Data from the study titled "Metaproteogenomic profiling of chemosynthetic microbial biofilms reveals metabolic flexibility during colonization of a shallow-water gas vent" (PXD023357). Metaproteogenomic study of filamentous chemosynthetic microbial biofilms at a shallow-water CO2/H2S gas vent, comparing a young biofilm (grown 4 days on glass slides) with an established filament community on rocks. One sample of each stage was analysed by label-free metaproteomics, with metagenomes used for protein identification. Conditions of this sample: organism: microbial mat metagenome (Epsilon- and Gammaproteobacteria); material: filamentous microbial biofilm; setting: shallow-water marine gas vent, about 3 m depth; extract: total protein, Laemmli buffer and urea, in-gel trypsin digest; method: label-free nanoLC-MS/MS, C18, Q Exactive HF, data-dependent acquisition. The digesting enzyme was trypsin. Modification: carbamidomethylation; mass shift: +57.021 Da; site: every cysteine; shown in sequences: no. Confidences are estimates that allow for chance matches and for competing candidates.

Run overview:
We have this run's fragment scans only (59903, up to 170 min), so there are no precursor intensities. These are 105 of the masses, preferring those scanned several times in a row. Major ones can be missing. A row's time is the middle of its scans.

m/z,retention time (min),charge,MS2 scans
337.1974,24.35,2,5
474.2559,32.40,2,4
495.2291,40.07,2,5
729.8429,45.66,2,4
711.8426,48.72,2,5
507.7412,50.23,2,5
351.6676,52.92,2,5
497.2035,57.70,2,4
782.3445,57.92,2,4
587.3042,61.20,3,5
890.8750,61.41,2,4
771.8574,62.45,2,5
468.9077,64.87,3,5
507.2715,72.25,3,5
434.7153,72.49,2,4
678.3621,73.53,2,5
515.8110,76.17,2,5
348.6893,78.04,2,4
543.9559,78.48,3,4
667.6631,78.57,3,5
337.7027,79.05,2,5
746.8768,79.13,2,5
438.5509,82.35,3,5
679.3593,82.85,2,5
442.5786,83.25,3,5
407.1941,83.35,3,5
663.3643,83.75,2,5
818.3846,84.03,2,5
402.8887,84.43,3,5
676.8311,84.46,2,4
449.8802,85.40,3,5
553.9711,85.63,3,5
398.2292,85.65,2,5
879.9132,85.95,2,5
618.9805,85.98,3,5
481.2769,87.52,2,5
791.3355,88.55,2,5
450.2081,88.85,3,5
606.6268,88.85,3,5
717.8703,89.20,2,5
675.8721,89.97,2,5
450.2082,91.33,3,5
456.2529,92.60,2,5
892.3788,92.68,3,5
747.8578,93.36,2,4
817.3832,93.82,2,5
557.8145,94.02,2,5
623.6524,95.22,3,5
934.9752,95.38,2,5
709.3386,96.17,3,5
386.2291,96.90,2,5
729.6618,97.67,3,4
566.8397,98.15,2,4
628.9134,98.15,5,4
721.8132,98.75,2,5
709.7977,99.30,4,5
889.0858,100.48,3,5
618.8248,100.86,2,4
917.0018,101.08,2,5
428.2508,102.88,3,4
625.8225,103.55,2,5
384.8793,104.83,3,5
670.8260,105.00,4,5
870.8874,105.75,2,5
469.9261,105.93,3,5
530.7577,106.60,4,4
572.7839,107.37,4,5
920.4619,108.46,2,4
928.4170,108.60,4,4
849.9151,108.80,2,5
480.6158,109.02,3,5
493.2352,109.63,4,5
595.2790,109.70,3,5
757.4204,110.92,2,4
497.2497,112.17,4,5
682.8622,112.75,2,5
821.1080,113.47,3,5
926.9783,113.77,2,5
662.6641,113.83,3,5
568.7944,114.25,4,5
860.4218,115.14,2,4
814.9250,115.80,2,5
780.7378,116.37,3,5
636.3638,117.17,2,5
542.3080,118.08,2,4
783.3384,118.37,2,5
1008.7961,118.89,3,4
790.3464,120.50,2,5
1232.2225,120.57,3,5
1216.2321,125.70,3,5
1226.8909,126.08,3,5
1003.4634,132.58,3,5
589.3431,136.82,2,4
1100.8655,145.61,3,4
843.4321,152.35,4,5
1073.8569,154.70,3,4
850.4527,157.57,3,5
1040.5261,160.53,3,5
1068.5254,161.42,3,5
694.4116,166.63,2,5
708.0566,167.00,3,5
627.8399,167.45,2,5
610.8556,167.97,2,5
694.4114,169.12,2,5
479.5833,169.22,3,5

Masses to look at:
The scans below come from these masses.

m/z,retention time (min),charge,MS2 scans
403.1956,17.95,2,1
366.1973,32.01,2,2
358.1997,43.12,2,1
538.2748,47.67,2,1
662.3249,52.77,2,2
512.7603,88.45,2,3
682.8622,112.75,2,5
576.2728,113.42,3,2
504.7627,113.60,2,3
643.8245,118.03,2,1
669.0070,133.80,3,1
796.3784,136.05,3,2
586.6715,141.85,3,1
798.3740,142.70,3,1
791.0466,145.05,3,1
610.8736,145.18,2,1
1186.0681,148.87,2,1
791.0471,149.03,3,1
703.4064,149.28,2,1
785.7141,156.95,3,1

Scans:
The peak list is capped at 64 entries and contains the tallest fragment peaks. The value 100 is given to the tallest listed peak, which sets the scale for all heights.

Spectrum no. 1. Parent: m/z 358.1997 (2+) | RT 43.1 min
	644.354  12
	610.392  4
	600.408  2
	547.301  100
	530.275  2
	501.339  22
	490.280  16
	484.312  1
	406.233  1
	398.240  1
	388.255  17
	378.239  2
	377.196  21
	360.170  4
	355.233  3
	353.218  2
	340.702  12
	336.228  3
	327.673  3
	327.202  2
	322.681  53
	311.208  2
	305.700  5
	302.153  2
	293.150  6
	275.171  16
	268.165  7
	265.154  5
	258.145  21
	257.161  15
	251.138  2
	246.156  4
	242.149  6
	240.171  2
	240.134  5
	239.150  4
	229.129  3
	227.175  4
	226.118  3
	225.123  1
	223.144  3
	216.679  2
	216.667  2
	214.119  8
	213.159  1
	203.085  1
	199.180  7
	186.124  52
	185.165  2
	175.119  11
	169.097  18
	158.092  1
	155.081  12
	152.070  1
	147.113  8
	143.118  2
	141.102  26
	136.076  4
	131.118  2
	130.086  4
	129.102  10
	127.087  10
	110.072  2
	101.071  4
Fragment ions: 175.119 (y1) | 246.156 (y2) | 377.196 (y3) | 490.280 (y4) | 547.301 (y5) | 644.354 (y6) | 322.681 (y6^2) | 169.097 (b2) | 226.118 (b3) | 158.092 (y1-17) | 229.129 (y2-17) | 360.170 (y3-17) | 530.275 (y5-17) | 141.102 (a2) | 127.087 (int. PG-28) | 155.081 (int. PG) | 203.085 (int. MA) | 268.165 (int. PGI) | 302.153 (int. GIM)
Leading candidate: APGIMAR [firm, 99%]

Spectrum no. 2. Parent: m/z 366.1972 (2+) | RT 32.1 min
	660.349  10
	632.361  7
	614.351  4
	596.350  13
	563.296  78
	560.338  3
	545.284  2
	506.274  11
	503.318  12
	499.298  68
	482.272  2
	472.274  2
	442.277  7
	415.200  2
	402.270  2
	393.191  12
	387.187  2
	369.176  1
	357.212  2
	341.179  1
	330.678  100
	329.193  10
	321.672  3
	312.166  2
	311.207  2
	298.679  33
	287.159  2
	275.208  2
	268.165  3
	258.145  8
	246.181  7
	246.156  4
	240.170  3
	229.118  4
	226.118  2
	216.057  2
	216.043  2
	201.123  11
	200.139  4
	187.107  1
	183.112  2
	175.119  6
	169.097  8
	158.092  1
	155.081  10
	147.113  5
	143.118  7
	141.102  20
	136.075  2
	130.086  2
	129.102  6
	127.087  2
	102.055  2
Relative to scan 1, the neutral mass is about 16.00 Da heavier. The peaks in common include scan 1's b2, b3, y1 and y2. Moved by the same mass, divided by the ion's charge: that scan's y3 to 393.191, y4 to 506.274, y5 to 563.296, y6 to 660.349, y6^2 to 330.678.
Fragment ions: 175.119 (y1) | 246.156 (y2) | 393.191 (y3) | 506.274 (y4) | 563.296 (y5) | 660.349 (y6) | 330.678 (y6^2) | 169.097 (b2) | 226.118 (b3) | 158.092 (y1-17) | 329.193 (y3-64) | 442.277 (y4-64) | 499.298 (y5-64) | 596.350 (y6-64) | 298.679 (y6-64^2) | 141.102 (a2) | 127.087 (int. PG-28) | 155.081 (int. PG) | 268.165 (int. PGI) | 415.200 (int. PGIM[+15.9949])
Leading candidate: APGIM[+15.9949]AR [firm, 99%]

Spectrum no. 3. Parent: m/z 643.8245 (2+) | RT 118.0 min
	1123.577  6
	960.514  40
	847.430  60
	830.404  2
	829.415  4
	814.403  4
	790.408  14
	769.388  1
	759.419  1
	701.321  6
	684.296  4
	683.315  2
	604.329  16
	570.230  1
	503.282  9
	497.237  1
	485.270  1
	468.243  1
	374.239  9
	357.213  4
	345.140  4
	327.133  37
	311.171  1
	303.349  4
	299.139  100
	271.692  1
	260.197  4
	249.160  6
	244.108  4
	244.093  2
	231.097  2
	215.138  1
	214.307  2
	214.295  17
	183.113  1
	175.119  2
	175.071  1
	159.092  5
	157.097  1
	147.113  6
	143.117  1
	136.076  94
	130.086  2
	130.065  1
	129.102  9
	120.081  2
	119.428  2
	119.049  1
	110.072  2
Fragment ions: 147.113 (y1) | 260.197 (y2) | 374.239 (y3) | 503.282 (y4) | 604.329 (y5) | 790.408 (y6) | 847.430 (y7) | 960.514 (y8) | 1123.577 (y9) | 327.133 (b2) | 497.237 (b4) | 683.315 (b5) | 129.102 (y1-18) | 130.086 (y1-17) | 357.213 (y3-17) | 485.270 (y4-18) | 829.415 (y7-18) | 830.404 (y7-17) | 299.139 (a2) | 231.097 (int. TE) | 244.093 (int. EN) | 244.108 (int. GW) | 345.140 (int. TEN) | 136.076 (imm. Y) | 159.092 (imm. W)
Leading candidate: YYIGWTENLK [firm, 99%]

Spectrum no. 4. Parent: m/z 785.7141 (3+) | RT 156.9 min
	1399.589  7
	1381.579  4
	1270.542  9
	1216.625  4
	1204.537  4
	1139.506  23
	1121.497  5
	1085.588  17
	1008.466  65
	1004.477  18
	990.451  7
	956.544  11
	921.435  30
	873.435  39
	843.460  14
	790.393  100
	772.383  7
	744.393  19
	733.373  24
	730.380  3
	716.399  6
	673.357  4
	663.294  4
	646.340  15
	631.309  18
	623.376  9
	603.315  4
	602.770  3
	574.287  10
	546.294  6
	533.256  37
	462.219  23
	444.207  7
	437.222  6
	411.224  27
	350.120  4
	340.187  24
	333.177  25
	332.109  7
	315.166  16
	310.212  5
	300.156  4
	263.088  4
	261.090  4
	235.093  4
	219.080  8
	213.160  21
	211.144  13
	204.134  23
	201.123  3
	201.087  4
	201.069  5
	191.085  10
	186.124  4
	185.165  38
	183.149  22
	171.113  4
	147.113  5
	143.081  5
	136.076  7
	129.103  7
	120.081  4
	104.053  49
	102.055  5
Fragment ions: 147.113 (y1) | 204.134 (y2) | 333.177 (y3) | 462.219 (y4) | 533.256 (y5) | 646.340 (y6) | 733.373 (y7) | 790.393 (y8) | 921.435 (y9) | 1008.466 (y10) | 1139.506 (y11) | 1270.542 (y12) | 1399.589 (y13) | 213.160 (b2) | 310.212 (b3) | 623.376 (b6) | 843.460 (b8) | 956.544 (b9) | 1085.588 (b10) | 1216.625 (b11) | 129.103 (y1-18) | 186.124 (y2-18) | 315.166 (y3-18) | 444.207 (y4-18) | 772.383 (y8-18) | 990.451 (y10-18) | 1121.497 (y11-18) | 1381.579 (y13-18) | 185.165 (a2) | 171.113 (int. GI) | 183.149 (int. LP-28) | 191.085 (int. MS-28) | 201.069 (int. MS-18) | 201.087 (int. EA) | 201.123 (int. SL) | 211.144 (int. LP) | 219.080 (int. MS) | 235.093 (int. MM-28) | 261.090 (int. EM) | 263.088 (int. MM) | 300.156 (int. GIE) | 332.109 (int. MMS-18) | 340.187 (int. PIE) | 350.120 (int. MMS) | 411.224 (int. PIEA) | 574.287 (int. PIEAY) | 631.309 (int. PIEAYG) | 102.055 (imm. E) | 104.053 (imm. M) | 136.076 (imm. Y)
Leading candidate: VLPIEAYGIEMMSMGSLAEEGK [firm, 99%]

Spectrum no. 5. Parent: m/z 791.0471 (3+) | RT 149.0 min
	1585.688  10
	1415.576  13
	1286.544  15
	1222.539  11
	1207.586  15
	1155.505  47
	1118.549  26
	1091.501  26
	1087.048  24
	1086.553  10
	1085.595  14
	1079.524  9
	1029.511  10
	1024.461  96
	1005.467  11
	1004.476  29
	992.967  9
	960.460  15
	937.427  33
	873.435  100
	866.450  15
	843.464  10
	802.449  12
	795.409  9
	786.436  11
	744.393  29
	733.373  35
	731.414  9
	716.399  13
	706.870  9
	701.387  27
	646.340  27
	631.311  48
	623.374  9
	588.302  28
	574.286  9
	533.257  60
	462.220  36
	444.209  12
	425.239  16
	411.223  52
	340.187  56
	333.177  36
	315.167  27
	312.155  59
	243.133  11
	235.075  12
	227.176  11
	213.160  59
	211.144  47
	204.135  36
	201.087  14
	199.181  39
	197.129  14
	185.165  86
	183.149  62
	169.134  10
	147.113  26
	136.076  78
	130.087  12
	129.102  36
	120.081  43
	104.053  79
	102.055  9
Relative to scan 4, this peptide measures about 16.00 Da heavier. Shared peaks include that scan's b10, y1, y2, y3, y4, y5, y6 and y7. Moved by the same mass: scan 4's y9 to 937.427, y10 to 1024.461, y11 to 1155.505, y12 to 1286.544, y13 to 1415.576.
Fragment ions: 147.113 (y1) | 204.135 (y2) | 333.177 (y3) | 462.220 (y4) | 533.257 (y5) | 646.340 (y6) | 733.373 (y7) | 937.427 (y9) | 1024.461 (y10) | 1155.505 (y11) | 1286.544 (y12) | 1415.576 (y13) | 1585.688 (y15) | 213.160 (b2) | 623.374 (b6) | 786.436 (b7) | 843.464 (b8) | 1085.595 (b10) | 129.102 (y1-18) | 130.087 (y1-17) | 315.167 (y3-18) | 444.209 (y4-18) | 873.435 (y9-64) | 960.460 (y10-64) | 1091.501 (y11-64) | 1222.539 (y12-64) | 185.165 (a2) | 183.149 (int. LP-28) | 201.087 (int. EA) | 211.144 (int. LP) | 235.075 (int. SM[+15.9949]) | 243.133 (int. IE) | 340.187 (int. PIE) | 411.223 (int. PIEA) | 574.286 (int. PIEAY) | 631.311 (int. PIEAYG) | 102.055 (imm. E) | 104.053 (imm. M) | 136.076 (imm. Y)
Leading candidate: VLPIEAYGIEMMSM[+15.9949]GSLAEEGK [firm, 99%]

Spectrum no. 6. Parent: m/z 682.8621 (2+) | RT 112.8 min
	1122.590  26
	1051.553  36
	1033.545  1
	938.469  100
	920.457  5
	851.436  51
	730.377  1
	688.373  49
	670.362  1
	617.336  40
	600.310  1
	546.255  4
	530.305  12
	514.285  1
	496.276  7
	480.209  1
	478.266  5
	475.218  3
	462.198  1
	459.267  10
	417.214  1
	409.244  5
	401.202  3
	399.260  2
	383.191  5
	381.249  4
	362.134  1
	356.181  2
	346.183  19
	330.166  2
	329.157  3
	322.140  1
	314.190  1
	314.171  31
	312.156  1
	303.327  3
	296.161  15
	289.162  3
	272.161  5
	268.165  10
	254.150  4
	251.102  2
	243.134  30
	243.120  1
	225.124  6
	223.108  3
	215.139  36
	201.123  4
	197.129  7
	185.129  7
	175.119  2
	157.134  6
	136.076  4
Fragment ions: 175.119 (y1) | 289.162 (y3) | 346.183 (y4) | 459.267 (y5) | 530.305 (y6) | 617.336 (y7) | 688.373 (y8) | 851.436 (y9) | 938.469 (y10) | 1051.553 (y11) | 1122.590 (y12) | 243.134 (b2) | 314.171 (b3) | 514.285 (b5) | 329.157 (y4-17) | 600.310 (y7-17) | 670.362 (y8-18) | 417.214 (y9-18^2) | 920.457 (y10-18) | 1033.545 (y11-18) | 225.124 (b2-18) | 296.161 (b3-18) | 409.244 (b4-18) | 496.276 (b5-18) | 730.377 (b7-18) | 215.139 (a2) | 157.134 (int. LA-28) | 185.129 (int. LA) | 201.123 (int. LS) | 223.108 (int. SY-28) | 251.102 (int. SY) | 254.150 (int. ALS-18) | 272.161 (int. ALS) | 322.140 (int. SYA) | 136.076 (imm. Y)
Leading candidate: ELALSYASAIGGGR [firm, 99%]

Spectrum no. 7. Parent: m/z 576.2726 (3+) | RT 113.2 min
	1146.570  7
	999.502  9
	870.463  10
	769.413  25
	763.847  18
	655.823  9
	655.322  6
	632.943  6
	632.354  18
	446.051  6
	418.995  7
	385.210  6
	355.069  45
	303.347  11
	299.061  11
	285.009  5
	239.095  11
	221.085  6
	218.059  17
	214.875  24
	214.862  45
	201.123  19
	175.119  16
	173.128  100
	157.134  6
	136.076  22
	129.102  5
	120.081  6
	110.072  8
Fragment ions: 175.119 (y1) | 632.354 (y6) | 769.413 (y7) | 385.210 (y7^2) | 870.463 (y8) | 999.502 (y9) | 1146.570 (y10) | 655.322 (y11^2) | 763.847 (y13^2) | 201.123 (b2) | 173.128 (a2) | 218.059 (int. GC) | 110.072 (imm. H) | 120.081 (imm. F) | 136.076 (imm. Y) | 655.823 (y11^2+i)
Leading candidate: SLGCYFETHGGVMIR [firm, 99%]

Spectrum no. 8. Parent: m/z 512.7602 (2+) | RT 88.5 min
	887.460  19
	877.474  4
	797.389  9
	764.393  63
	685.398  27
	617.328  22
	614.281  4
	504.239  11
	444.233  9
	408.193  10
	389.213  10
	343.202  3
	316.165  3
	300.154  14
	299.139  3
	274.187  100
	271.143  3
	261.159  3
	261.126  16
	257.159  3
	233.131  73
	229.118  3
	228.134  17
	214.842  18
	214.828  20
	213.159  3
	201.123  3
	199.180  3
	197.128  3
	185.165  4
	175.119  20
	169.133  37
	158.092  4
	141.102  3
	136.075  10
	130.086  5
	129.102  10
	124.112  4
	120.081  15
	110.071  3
Fragment ions: 175.119 (y1) | 274.187 (y2) | 389.213 (y3) | 504.239 (y4) | 617.328 (y5) | 764.393 (y6) | 877.474 (y7) | 261.126 (b2) | 408.193 (b3) | 158.092 (y1-17) | 257.159 (y2-17) | 197.128 (b2-64) | 233.131 (a2) | 201.123 (int. ID-28) | 229.118 (int. ID) | 261.159 (int. IF) | 120.081 (imm. F)
Leading candidate: M[+15.9949]IFIDDVR [firm, 99%]

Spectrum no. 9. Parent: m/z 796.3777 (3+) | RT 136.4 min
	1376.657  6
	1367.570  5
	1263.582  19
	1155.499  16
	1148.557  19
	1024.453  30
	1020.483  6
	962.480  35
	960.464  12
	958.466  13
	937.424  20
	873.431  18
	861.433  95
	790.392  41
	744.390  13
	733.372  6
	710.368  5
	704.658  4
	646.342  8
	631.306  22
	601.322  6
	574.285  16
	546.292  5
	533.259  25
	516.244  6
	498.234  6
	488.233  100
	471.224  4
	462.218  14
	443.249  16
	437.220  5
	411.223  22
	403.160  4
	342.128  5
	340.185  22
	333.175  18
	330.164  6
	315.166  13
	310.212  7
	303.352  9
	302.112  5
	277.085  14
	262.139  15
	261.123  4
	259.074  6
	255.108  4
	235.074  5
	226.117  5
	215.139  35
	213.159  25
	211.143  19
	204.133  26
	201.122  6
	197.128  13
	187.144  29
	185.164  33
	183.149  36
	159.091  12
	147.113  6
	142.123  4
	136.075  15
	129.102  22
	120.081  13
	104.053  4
Relative to scan 5, the neutral mass is about 15.99 Da heavier. Recurring here: that scan's y3, y4, y5, y6, y7, y9, y10 and y11.
Fragment ions: 147.113 (y1) | 204.133 (y2) | 333.175 (y3) | 462.218 (y4) | 533.259 (y5) | 646.342 (y6) | 733.372 (y7) | 790.392 (y8) | 937.424 (y9) | 1024.453 (y10) | 1155.499 (y11) | 213.159 (b2) | 310.212 (b3) | 129.102 (y1-18) | 315.166 (y3-18) | 873.431 (y9-64) | 960.464 (y10-64) | 1367.570 (y13-64) | 185.164 (a2) | 340.185 (int. PIE) | 411.223 (int. PIEA) | 574.285 (int. PIEAY) | 631.306 (int. PIEAYG) | 104.053 (imm. M) | 136.075 (imm. Y)
Leading candidate: VLPIEAYGIEM[+15.9949]MSM[+15.9949]GSLAEEGK [good, 95%]

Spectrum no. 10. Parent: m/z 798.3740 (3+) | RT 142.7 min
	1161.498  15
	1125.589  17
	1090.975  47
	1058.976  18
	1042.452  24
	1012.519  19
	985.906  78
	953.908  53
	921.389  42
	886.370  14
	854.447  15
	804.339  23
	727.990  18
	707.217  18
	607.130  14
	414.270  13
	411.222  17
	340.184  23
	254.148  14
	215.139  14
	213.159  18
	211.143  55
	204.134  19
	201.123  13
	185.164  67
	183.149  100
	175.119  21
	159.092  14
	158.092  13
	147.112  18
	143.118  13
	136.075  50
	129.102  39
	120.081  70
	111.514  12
Fragment ions: 147.112 (y1) | 204.134 (y2) | 804.339 (y15^2) | 921.389 (y17^2) | 985.906 (y18^2) | 1042.452 (y19^2) | 1090.975 (y20^2) | 213.159 (b2) | 129.102 (y1-18) | 953.908 (y18-64^2) | 1058.976 (y20-64^2) | 185.164 (a2) | 340.184 (int. PIE) | 411.222 (int. PIEA) | 136.075 (imm. Y)
Leading candidate: VLPIEAYGIEM[+15.9949]MSMGSLAEEGK with a sodium ion in place of a proton (+21.982 Da) (unlocalised) [speculative, 30%] / VLPIEAYGIEMM[+15.9949]SMGSLAEEGK, carrying a sodium ion in place of a proton (+21.982 Da) at an undetermined site [speculative, 5%] / VLPIEAYGIEMMSM[+15.9949]GSLAEEGK and a sodium ion in place of a proton (+21.982 Da), position not fixed by the fragments [speculative, 5%]

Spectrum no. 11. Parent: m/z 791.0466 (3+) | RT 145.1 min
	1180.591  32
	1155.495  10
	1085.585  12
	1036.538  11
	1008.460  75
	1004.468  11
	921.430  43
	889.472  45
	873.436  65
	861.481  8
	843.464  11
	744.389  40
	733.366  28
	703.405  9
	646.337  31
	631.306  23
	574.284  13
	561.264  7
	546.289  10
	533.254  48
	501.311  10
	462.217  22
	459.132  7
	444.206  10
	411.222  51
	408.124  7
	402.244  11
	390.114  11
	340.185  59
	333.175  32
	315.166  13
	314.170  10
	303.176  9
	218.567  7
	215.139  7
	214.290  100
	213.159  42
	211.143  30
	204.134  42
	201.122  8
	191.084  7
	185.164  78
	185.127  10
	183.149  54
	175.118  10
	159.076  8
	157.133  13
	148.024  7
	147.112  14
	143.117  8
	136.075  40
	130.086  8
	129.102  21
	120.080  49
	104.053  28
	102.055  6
The same precursor as scan 5, but 4 min earlier. A modification may sit on another residue here, which would move the fragments between the two sites. Recurring here: scan 5's y1, y2, y3, y4, y5, y6, y7 and y11.
Fragment ions: 147.112 (y1) | 204.134 (y2) | 333.175 (y3) | 462.217 (y4) | 533.254 (y5) | 646.337 (y6) | 733.366 (y7) | 921.430 (y9) | 1008.460 (y10) | 1155.495 (y11) | 213.159 (b2) | 843.464 (b8) | 1085.585 (b10) | 129.102 (y1-18) | 130.086 (y1-17) | 315.166 (y3-18) | 444.206 (y4-18) | 185.164 (a2) | 157.133 (int. LA-28) | 183.149 (int. LP-28) | 185.127 (int. LA) | 201.122 (int. SL) | 211.143 (int. LP) | 314.170 (int. IEA) | 340.185 (int. PIE) | 390.114 (int. EMM[+15.9949]-18) | 408.124 (int. EMM[+15.9949]) | 411.222 (int. PIEA) | 574.284 (int. PIEAY) | 631.306 (int. PIEAYG) | 102.055 (imm. E) | 104.053 (imm. M) | 136.075 (imm. Y)
Leading candidate: VLPIEAYGIEMM[+15.9949]SMGSLAEEGK [fair, 80%] / VLPIEAYGIEM[+15.9949]MSMGSLAEEGK [speculative, 20%]

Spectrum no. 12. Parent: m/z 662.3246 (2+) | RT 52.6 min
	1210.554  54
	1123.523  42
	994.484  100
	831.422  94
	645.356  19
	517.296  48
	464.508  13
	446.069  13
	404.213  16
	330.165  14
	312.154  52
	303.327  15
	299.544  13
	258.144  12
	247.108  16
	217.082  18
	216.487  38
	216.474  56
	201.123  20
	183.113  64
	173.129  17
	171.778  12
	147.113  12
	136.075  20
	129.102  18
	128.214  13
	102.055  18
Fragment ions: 147.113 (y1) | 404.213 (y3) | 517.296 (y4) | 645.356 (y5) | 831.422 (y7) | 994.484 (y8) | 1123.523 (y9) | 1210.554 (y10) | 201.123 (b2) | 330.165 (b3) | 129.102 (y1-18) | 258.144 (y2-18) | 183.113 (b2-18) | 312.154 (b3-18) | 173.129 (a2) | 217.082 (int. SE) | 102.055 (imm. E) | 136.075 (imm. Y)
Leading candidate: LSEYGEQLQEK [firm, 99%]

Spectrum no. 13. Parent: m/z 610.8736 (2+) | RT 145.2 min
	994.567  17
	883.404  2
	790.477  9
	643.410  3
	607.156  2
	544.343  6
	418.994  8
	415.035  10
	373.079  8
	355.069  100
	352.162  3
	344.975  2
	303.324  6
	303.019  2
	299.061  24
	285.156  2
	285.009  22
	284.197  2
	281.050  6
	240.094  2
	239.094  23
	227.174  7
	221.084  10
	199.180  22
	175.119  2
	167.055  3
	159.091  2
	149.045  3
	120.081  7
Fragment ions: 544.343 (y5) | 643.410 (y6) | 790.477 (y7) | 994.567 (y9) | 227.174 (b2) | 284.197 (b3) | 199.180 (a2) | 285.156 (int. VGQ) | 352.162 (int. GFF) | 120.081 (imm. F)
Leading candidate: LLGFFVGQVLK [firm, 99%]

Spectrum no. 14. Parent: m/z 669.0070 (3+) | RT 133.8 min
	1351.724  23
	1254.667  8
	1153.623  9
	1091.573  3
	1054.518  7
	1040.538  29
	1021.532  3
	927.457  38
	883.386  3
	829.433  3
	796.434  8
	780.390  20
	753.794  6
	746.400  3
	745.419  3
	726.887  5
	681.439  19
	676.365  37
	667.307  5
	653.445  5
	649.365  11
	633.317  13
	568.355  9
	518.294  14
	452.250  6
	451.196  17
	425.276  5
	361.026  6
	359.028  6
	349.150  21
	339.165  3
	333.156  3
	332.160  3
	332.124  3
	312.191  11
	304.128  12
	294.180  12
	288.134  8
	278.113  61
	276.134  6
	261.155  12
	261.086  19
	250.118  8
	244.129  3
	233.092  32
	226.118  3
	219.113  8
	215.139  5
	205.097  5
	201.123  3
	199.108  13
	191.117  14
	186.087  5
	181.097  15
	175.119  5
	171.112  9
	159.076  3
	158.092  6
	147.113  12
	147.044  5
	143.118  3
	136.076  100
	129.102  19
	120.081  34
Fragment ions: no ion series assigned
Leading candidate: not identified

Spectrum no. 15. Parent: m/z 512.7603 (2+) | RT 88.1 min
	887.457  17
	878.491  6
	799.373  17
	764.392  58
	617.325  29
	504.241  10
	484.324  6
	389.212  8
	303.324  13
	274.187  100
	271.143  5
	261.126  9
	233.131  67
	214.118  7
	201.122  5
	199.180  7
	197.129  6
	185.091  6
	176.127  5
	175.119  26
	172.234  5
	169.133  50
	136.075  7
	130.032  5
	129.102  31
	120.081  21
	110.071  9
Same precursor as scan 8 and at about the same time. Shared peaks include scan 8's b2, y1, y2, y3, y4, y5 and y6.
Fragment ions: 175.119 (y1) | 274.187 (y2) | 389.212 (y3) | 504.241 (y4) | 617.325 (y5) | 764.392 (y6) | 261.126 (b2) | 197.129 (b2-64) | 233.131 (a2) | 120.081 (imm. F)
Leading candidate: M[+15.9949]IFIDDVR [firm, 99%]

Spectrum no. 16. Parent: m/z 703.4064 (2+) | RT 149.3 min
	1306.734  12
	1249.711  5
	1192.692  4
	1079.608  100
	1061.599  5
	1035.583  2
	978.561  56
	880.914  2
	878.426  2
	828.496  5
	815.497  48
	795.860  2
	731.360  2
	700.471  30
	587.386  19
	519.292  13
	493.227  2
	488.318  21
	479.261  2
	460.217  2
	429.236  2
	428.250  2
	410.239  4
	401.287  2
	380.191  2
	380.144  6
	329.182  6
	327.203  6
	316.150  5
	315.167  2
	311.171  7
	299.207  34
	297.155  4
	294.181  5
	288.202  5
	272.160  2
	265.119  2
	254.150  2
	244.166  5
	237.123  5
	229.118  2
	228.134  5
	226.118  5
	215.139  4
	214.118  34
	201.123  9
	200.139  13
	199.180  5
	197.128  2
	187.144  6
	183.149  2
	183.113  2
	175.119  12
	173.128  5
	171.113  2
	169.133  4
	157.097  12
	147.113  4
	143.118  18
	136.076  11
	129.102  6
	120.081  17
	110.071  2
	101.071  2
Fragment ions: 175.119 (y1) | 288.202 (y2) | 401.287 (y3) | 488.318 (y4) | 587.386 (y5) | 700.471 (y6) | 815.497 (y7) | 978.561 (y8) | 1079.608 (y9) | 1192.692 (y10) | 1249.711 (y11) | 1306.734 (y12) | 157.097 (b2) | 214.118 (b3) | 327.203 (b4) | 428.250 (b5) | 1061.599 (y9-18) | 410.239 (b5-18) | 129.102 (a2) | 299.207 (a4) | 143.118 (int. GI-28) | 171.113 (int. GI) | 173.128 (int. SL-28) | 183.113 (int. SL-18) | 187.144 (int. IT-28) | 197.128 (int. IT-18) | 201.123 (int. SL) | 215.139 (int. IT) | 228.134 (int. GGI) | 229.118 (int. DL) | 237.123 (int. TY-28) | 254.150 (int. GIT-18) | 265.119 (int. TY) | 272.160 (int. GIT) | 329.182 (int. GGIT) | 380.144 (int. TYD) | 493.227 (int. ITYD) | 136.076 (imm. Y)
Leading candidate: VGGITYDLVSLLR [firm, 99%]

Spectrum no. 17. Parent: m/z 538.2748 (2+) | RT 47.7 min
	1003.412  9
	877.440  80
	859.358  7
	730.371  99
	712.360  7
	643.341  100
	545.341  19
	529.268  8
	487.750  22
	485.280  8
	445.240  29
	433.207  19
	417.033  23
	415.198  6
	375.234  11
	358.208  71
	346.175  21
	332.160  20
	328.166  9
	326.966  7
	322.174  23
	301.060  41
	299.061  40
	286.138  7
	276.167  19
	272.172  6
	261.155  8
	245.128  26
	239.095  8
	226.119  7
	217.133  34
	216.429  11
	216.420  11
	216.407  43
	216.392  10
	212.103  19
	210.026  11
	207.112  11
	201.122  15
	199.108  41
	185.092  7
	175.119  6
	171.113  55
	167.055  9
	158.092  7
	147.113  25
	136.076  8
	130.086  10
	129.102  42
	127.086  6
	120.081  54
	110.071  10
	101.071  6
Fragment ions: 147.113 (y1) | 261.155 (y2) | 358.208 (y3) | 445.240 (y4) | 643.341 (y6) | 322.174 (y6^2) | 730.371 (y7) | 877.440 (y8) | 487.750 (y9^2) | 199.108 (b2) | 346.175 (b3) | 433.207 (b4) | 129.102 (y1-18) | 130.086 (y1-17) | 712.360 (y7-18) | 328.166 (b3-18) | 415.198 (b4-18) | 171.113 (a2) | 529.268 (prec-18^2) | 185.092 (int. SP) | 212.103 (int. PN) | 217.133 (int. PF-28) | 245.128 (int. PF) | 286.138 (int. SPT) | 332.160 (int. PFS) | 120.081 (imm. F)
Leading candidate: TPFSPTSPNK [firm, 99%]

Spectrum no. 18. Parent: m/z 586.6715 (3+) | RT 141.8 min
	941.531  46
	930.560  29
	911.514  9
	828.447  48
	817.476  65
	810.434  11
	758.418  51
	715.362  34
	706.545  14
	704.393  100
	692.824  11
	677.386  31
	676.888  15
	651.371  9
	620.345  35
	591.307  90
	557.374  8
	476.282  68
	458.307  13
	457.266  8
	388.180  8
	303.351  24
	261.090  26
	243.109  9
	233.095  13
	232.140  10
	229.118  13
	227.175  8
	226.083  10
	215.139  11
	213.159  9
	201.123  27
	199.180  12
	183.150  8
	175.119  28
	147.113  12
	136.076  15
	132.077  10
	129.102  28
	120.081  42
Fragment ions: 175.119 (y1) | 476.282 (y4) | 591.307 (y5) | 704.393 (y6) | 817.476 (y7) | 930.560 (y8) | 229.118 (b2) | 715.362 (b7) | 828.447 (b8) | 941.531 (b9) | 457.266 (y8-17^2) | 810.434 (b8-18) | 201.123 (a2) | 199.180 (int. II-28) | 213.159 (int. VI) | 215.139 (int. IT) | 227.175 (int. II) | 388.180 (int. SGKD)
Leading candidate: VESGKDVIILLDSITR [firm, 99%]

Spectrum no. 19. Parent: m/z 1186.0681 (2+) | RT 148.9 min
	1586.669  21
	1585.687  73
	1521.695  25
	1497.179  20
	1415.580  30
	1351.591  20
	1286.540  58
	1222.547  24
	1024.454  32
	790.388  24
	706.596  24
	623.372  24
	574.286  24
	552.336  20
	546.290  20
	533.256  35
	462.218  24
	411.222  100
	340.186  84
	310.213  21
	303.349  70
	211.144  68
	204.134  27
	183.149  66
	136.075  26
Same neutral mass as scan 5, in a different charge state and at about the same time. Shared peaks include that scan's b6, y2, y4, y5, y10, y12, y13 and y15.
Fragment ions: 204.134 (y2) | 462.218 (y4) | 533.256 (y5) | 790.388 (y8) | 1024.454 (y10) | 1286.540 (y12) | 1415.580 (y13) | 1585.687 (y15) | 310.213 (b3) | 552.336 (b5) | 623.372 (b6) | 1222.547 (y12-64) | 1521.695 (y15-64) | 183.149 (int. LP-28) | 211.144 (int. LP) | 340.186 (int. PIE) | 411.222 (int. PIEA) | 574.286 (int. PIEAY) | 136.075 (imm. Y)
Leading candidate: VLPIEAYGIEMMSM[+15.9949]GSLAEEGK [good, 90%]

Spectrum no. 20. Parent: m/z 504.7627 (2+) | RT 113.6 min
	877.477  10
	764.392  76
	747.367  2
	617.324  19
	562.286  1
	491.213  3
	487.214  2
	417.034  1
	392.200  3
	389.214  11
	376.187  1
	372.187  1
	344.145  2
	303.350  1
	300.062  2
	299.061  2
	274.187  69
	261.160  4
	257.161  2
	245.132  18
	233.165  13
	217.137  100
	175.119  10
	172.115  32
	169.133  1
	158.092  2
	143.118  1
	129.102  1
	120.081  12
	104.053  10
Against scan 8, the neutral mass is about 16.00 Da lighter. The peaks in common include that scan's y1, y2, y3, y5, y6 and y7. Moved by the same mass: that scan's b2 to 245.132, b3 to 392.200.
Fragment ions: 175.119 (y1) | 274.187 (y2) | 389.214 (y3) | 617.324 (y5) | 764.392 (y6) | 877.477 (y7) | 245.132 (b2) | 392.200 (b3) | 158.092 (y1-17) | 257.161 (y2-17) | 372.187 (y3-17) | 487.214 (y4-17) | 747.367 (y6-17) | 217.137 (a2) | 233.165 (int. IF-28) | 261.160 (int. IF) | 344.145 (int. IDD) | 376.187 (int. FID) | 491.213 (int. FIDD) | 104.053 (imm. M) | 120.081 (imm. F)
Leading candidate: MIFIDDVR [firm, 99%]

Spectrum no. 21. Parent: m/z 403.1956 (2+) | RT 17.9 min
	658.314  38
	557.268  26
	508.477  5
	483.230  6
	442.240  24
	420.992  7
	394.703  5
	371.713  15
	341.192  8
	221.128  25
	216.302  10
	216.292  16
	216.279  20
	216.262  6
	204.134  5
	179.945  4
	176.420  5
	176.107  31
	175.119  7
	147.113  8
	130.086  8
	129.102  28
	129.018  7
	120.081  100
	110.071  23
Fragment ions: 147.113 (y1) | 204.134 (y2) | 341.192 (y3) | 442.240 (y4) | 557.268 (y5) | 658.314 (y6) | 129.102 (y1-18) | 130.086 (y1-17) | 221.128 (a2) | 110.071 (imm. H) | 120.081 (imm. F)
Leading candidate: FTDTHGK [firm, 99%]

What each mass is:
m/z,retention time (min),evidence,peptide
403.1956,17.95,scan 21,FTDTHGK
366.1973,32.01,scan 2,APGIM[+15.9949]AR
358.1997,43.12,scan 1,APGIMAR
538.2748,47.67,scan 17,TPFSPTSPNK
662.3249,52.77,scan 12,LSEYGEQLQEK
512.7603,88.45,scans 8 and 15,M[+15.9949]IFIDDVR
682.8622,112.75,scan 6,ELALSYASAIGGGR
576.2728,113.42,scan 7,SLGCYFETHGGVMIR
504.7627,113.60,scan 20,MIFIDDVR
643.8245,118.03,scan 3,YYIGWTENLK
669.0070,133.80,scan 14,unlabelled
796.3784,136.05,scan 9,VLPIEAYGIEM[+15.9949]MSM[+15.9949]GSLAEEGK
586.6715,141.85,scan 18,VESGKDVIILLDSITR
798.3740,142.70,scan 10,VLPIEAYGIEM[+15.9949]MSMGSLAEEGK + a sodium ion in place of a proton (+21.982 Da) (site open) (only a guess)
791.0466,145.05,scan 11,VLPIEAYGIEMM[+15.9949]SMGSLAEEGK (site uncertain)
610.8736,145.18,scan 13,LLGFFVGQVLK
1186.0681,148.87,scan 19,VLPIEAYGIEMMSM[+15.9949]GSLAEEGK
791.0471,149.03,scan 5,VLPIEAYGIEMMSM[+15.9949]GSLAEEGK
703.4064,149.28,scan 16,VGGITYDLVSLLR
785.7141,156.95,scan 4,VLPIEAYGIEMMSMGSLAEEGK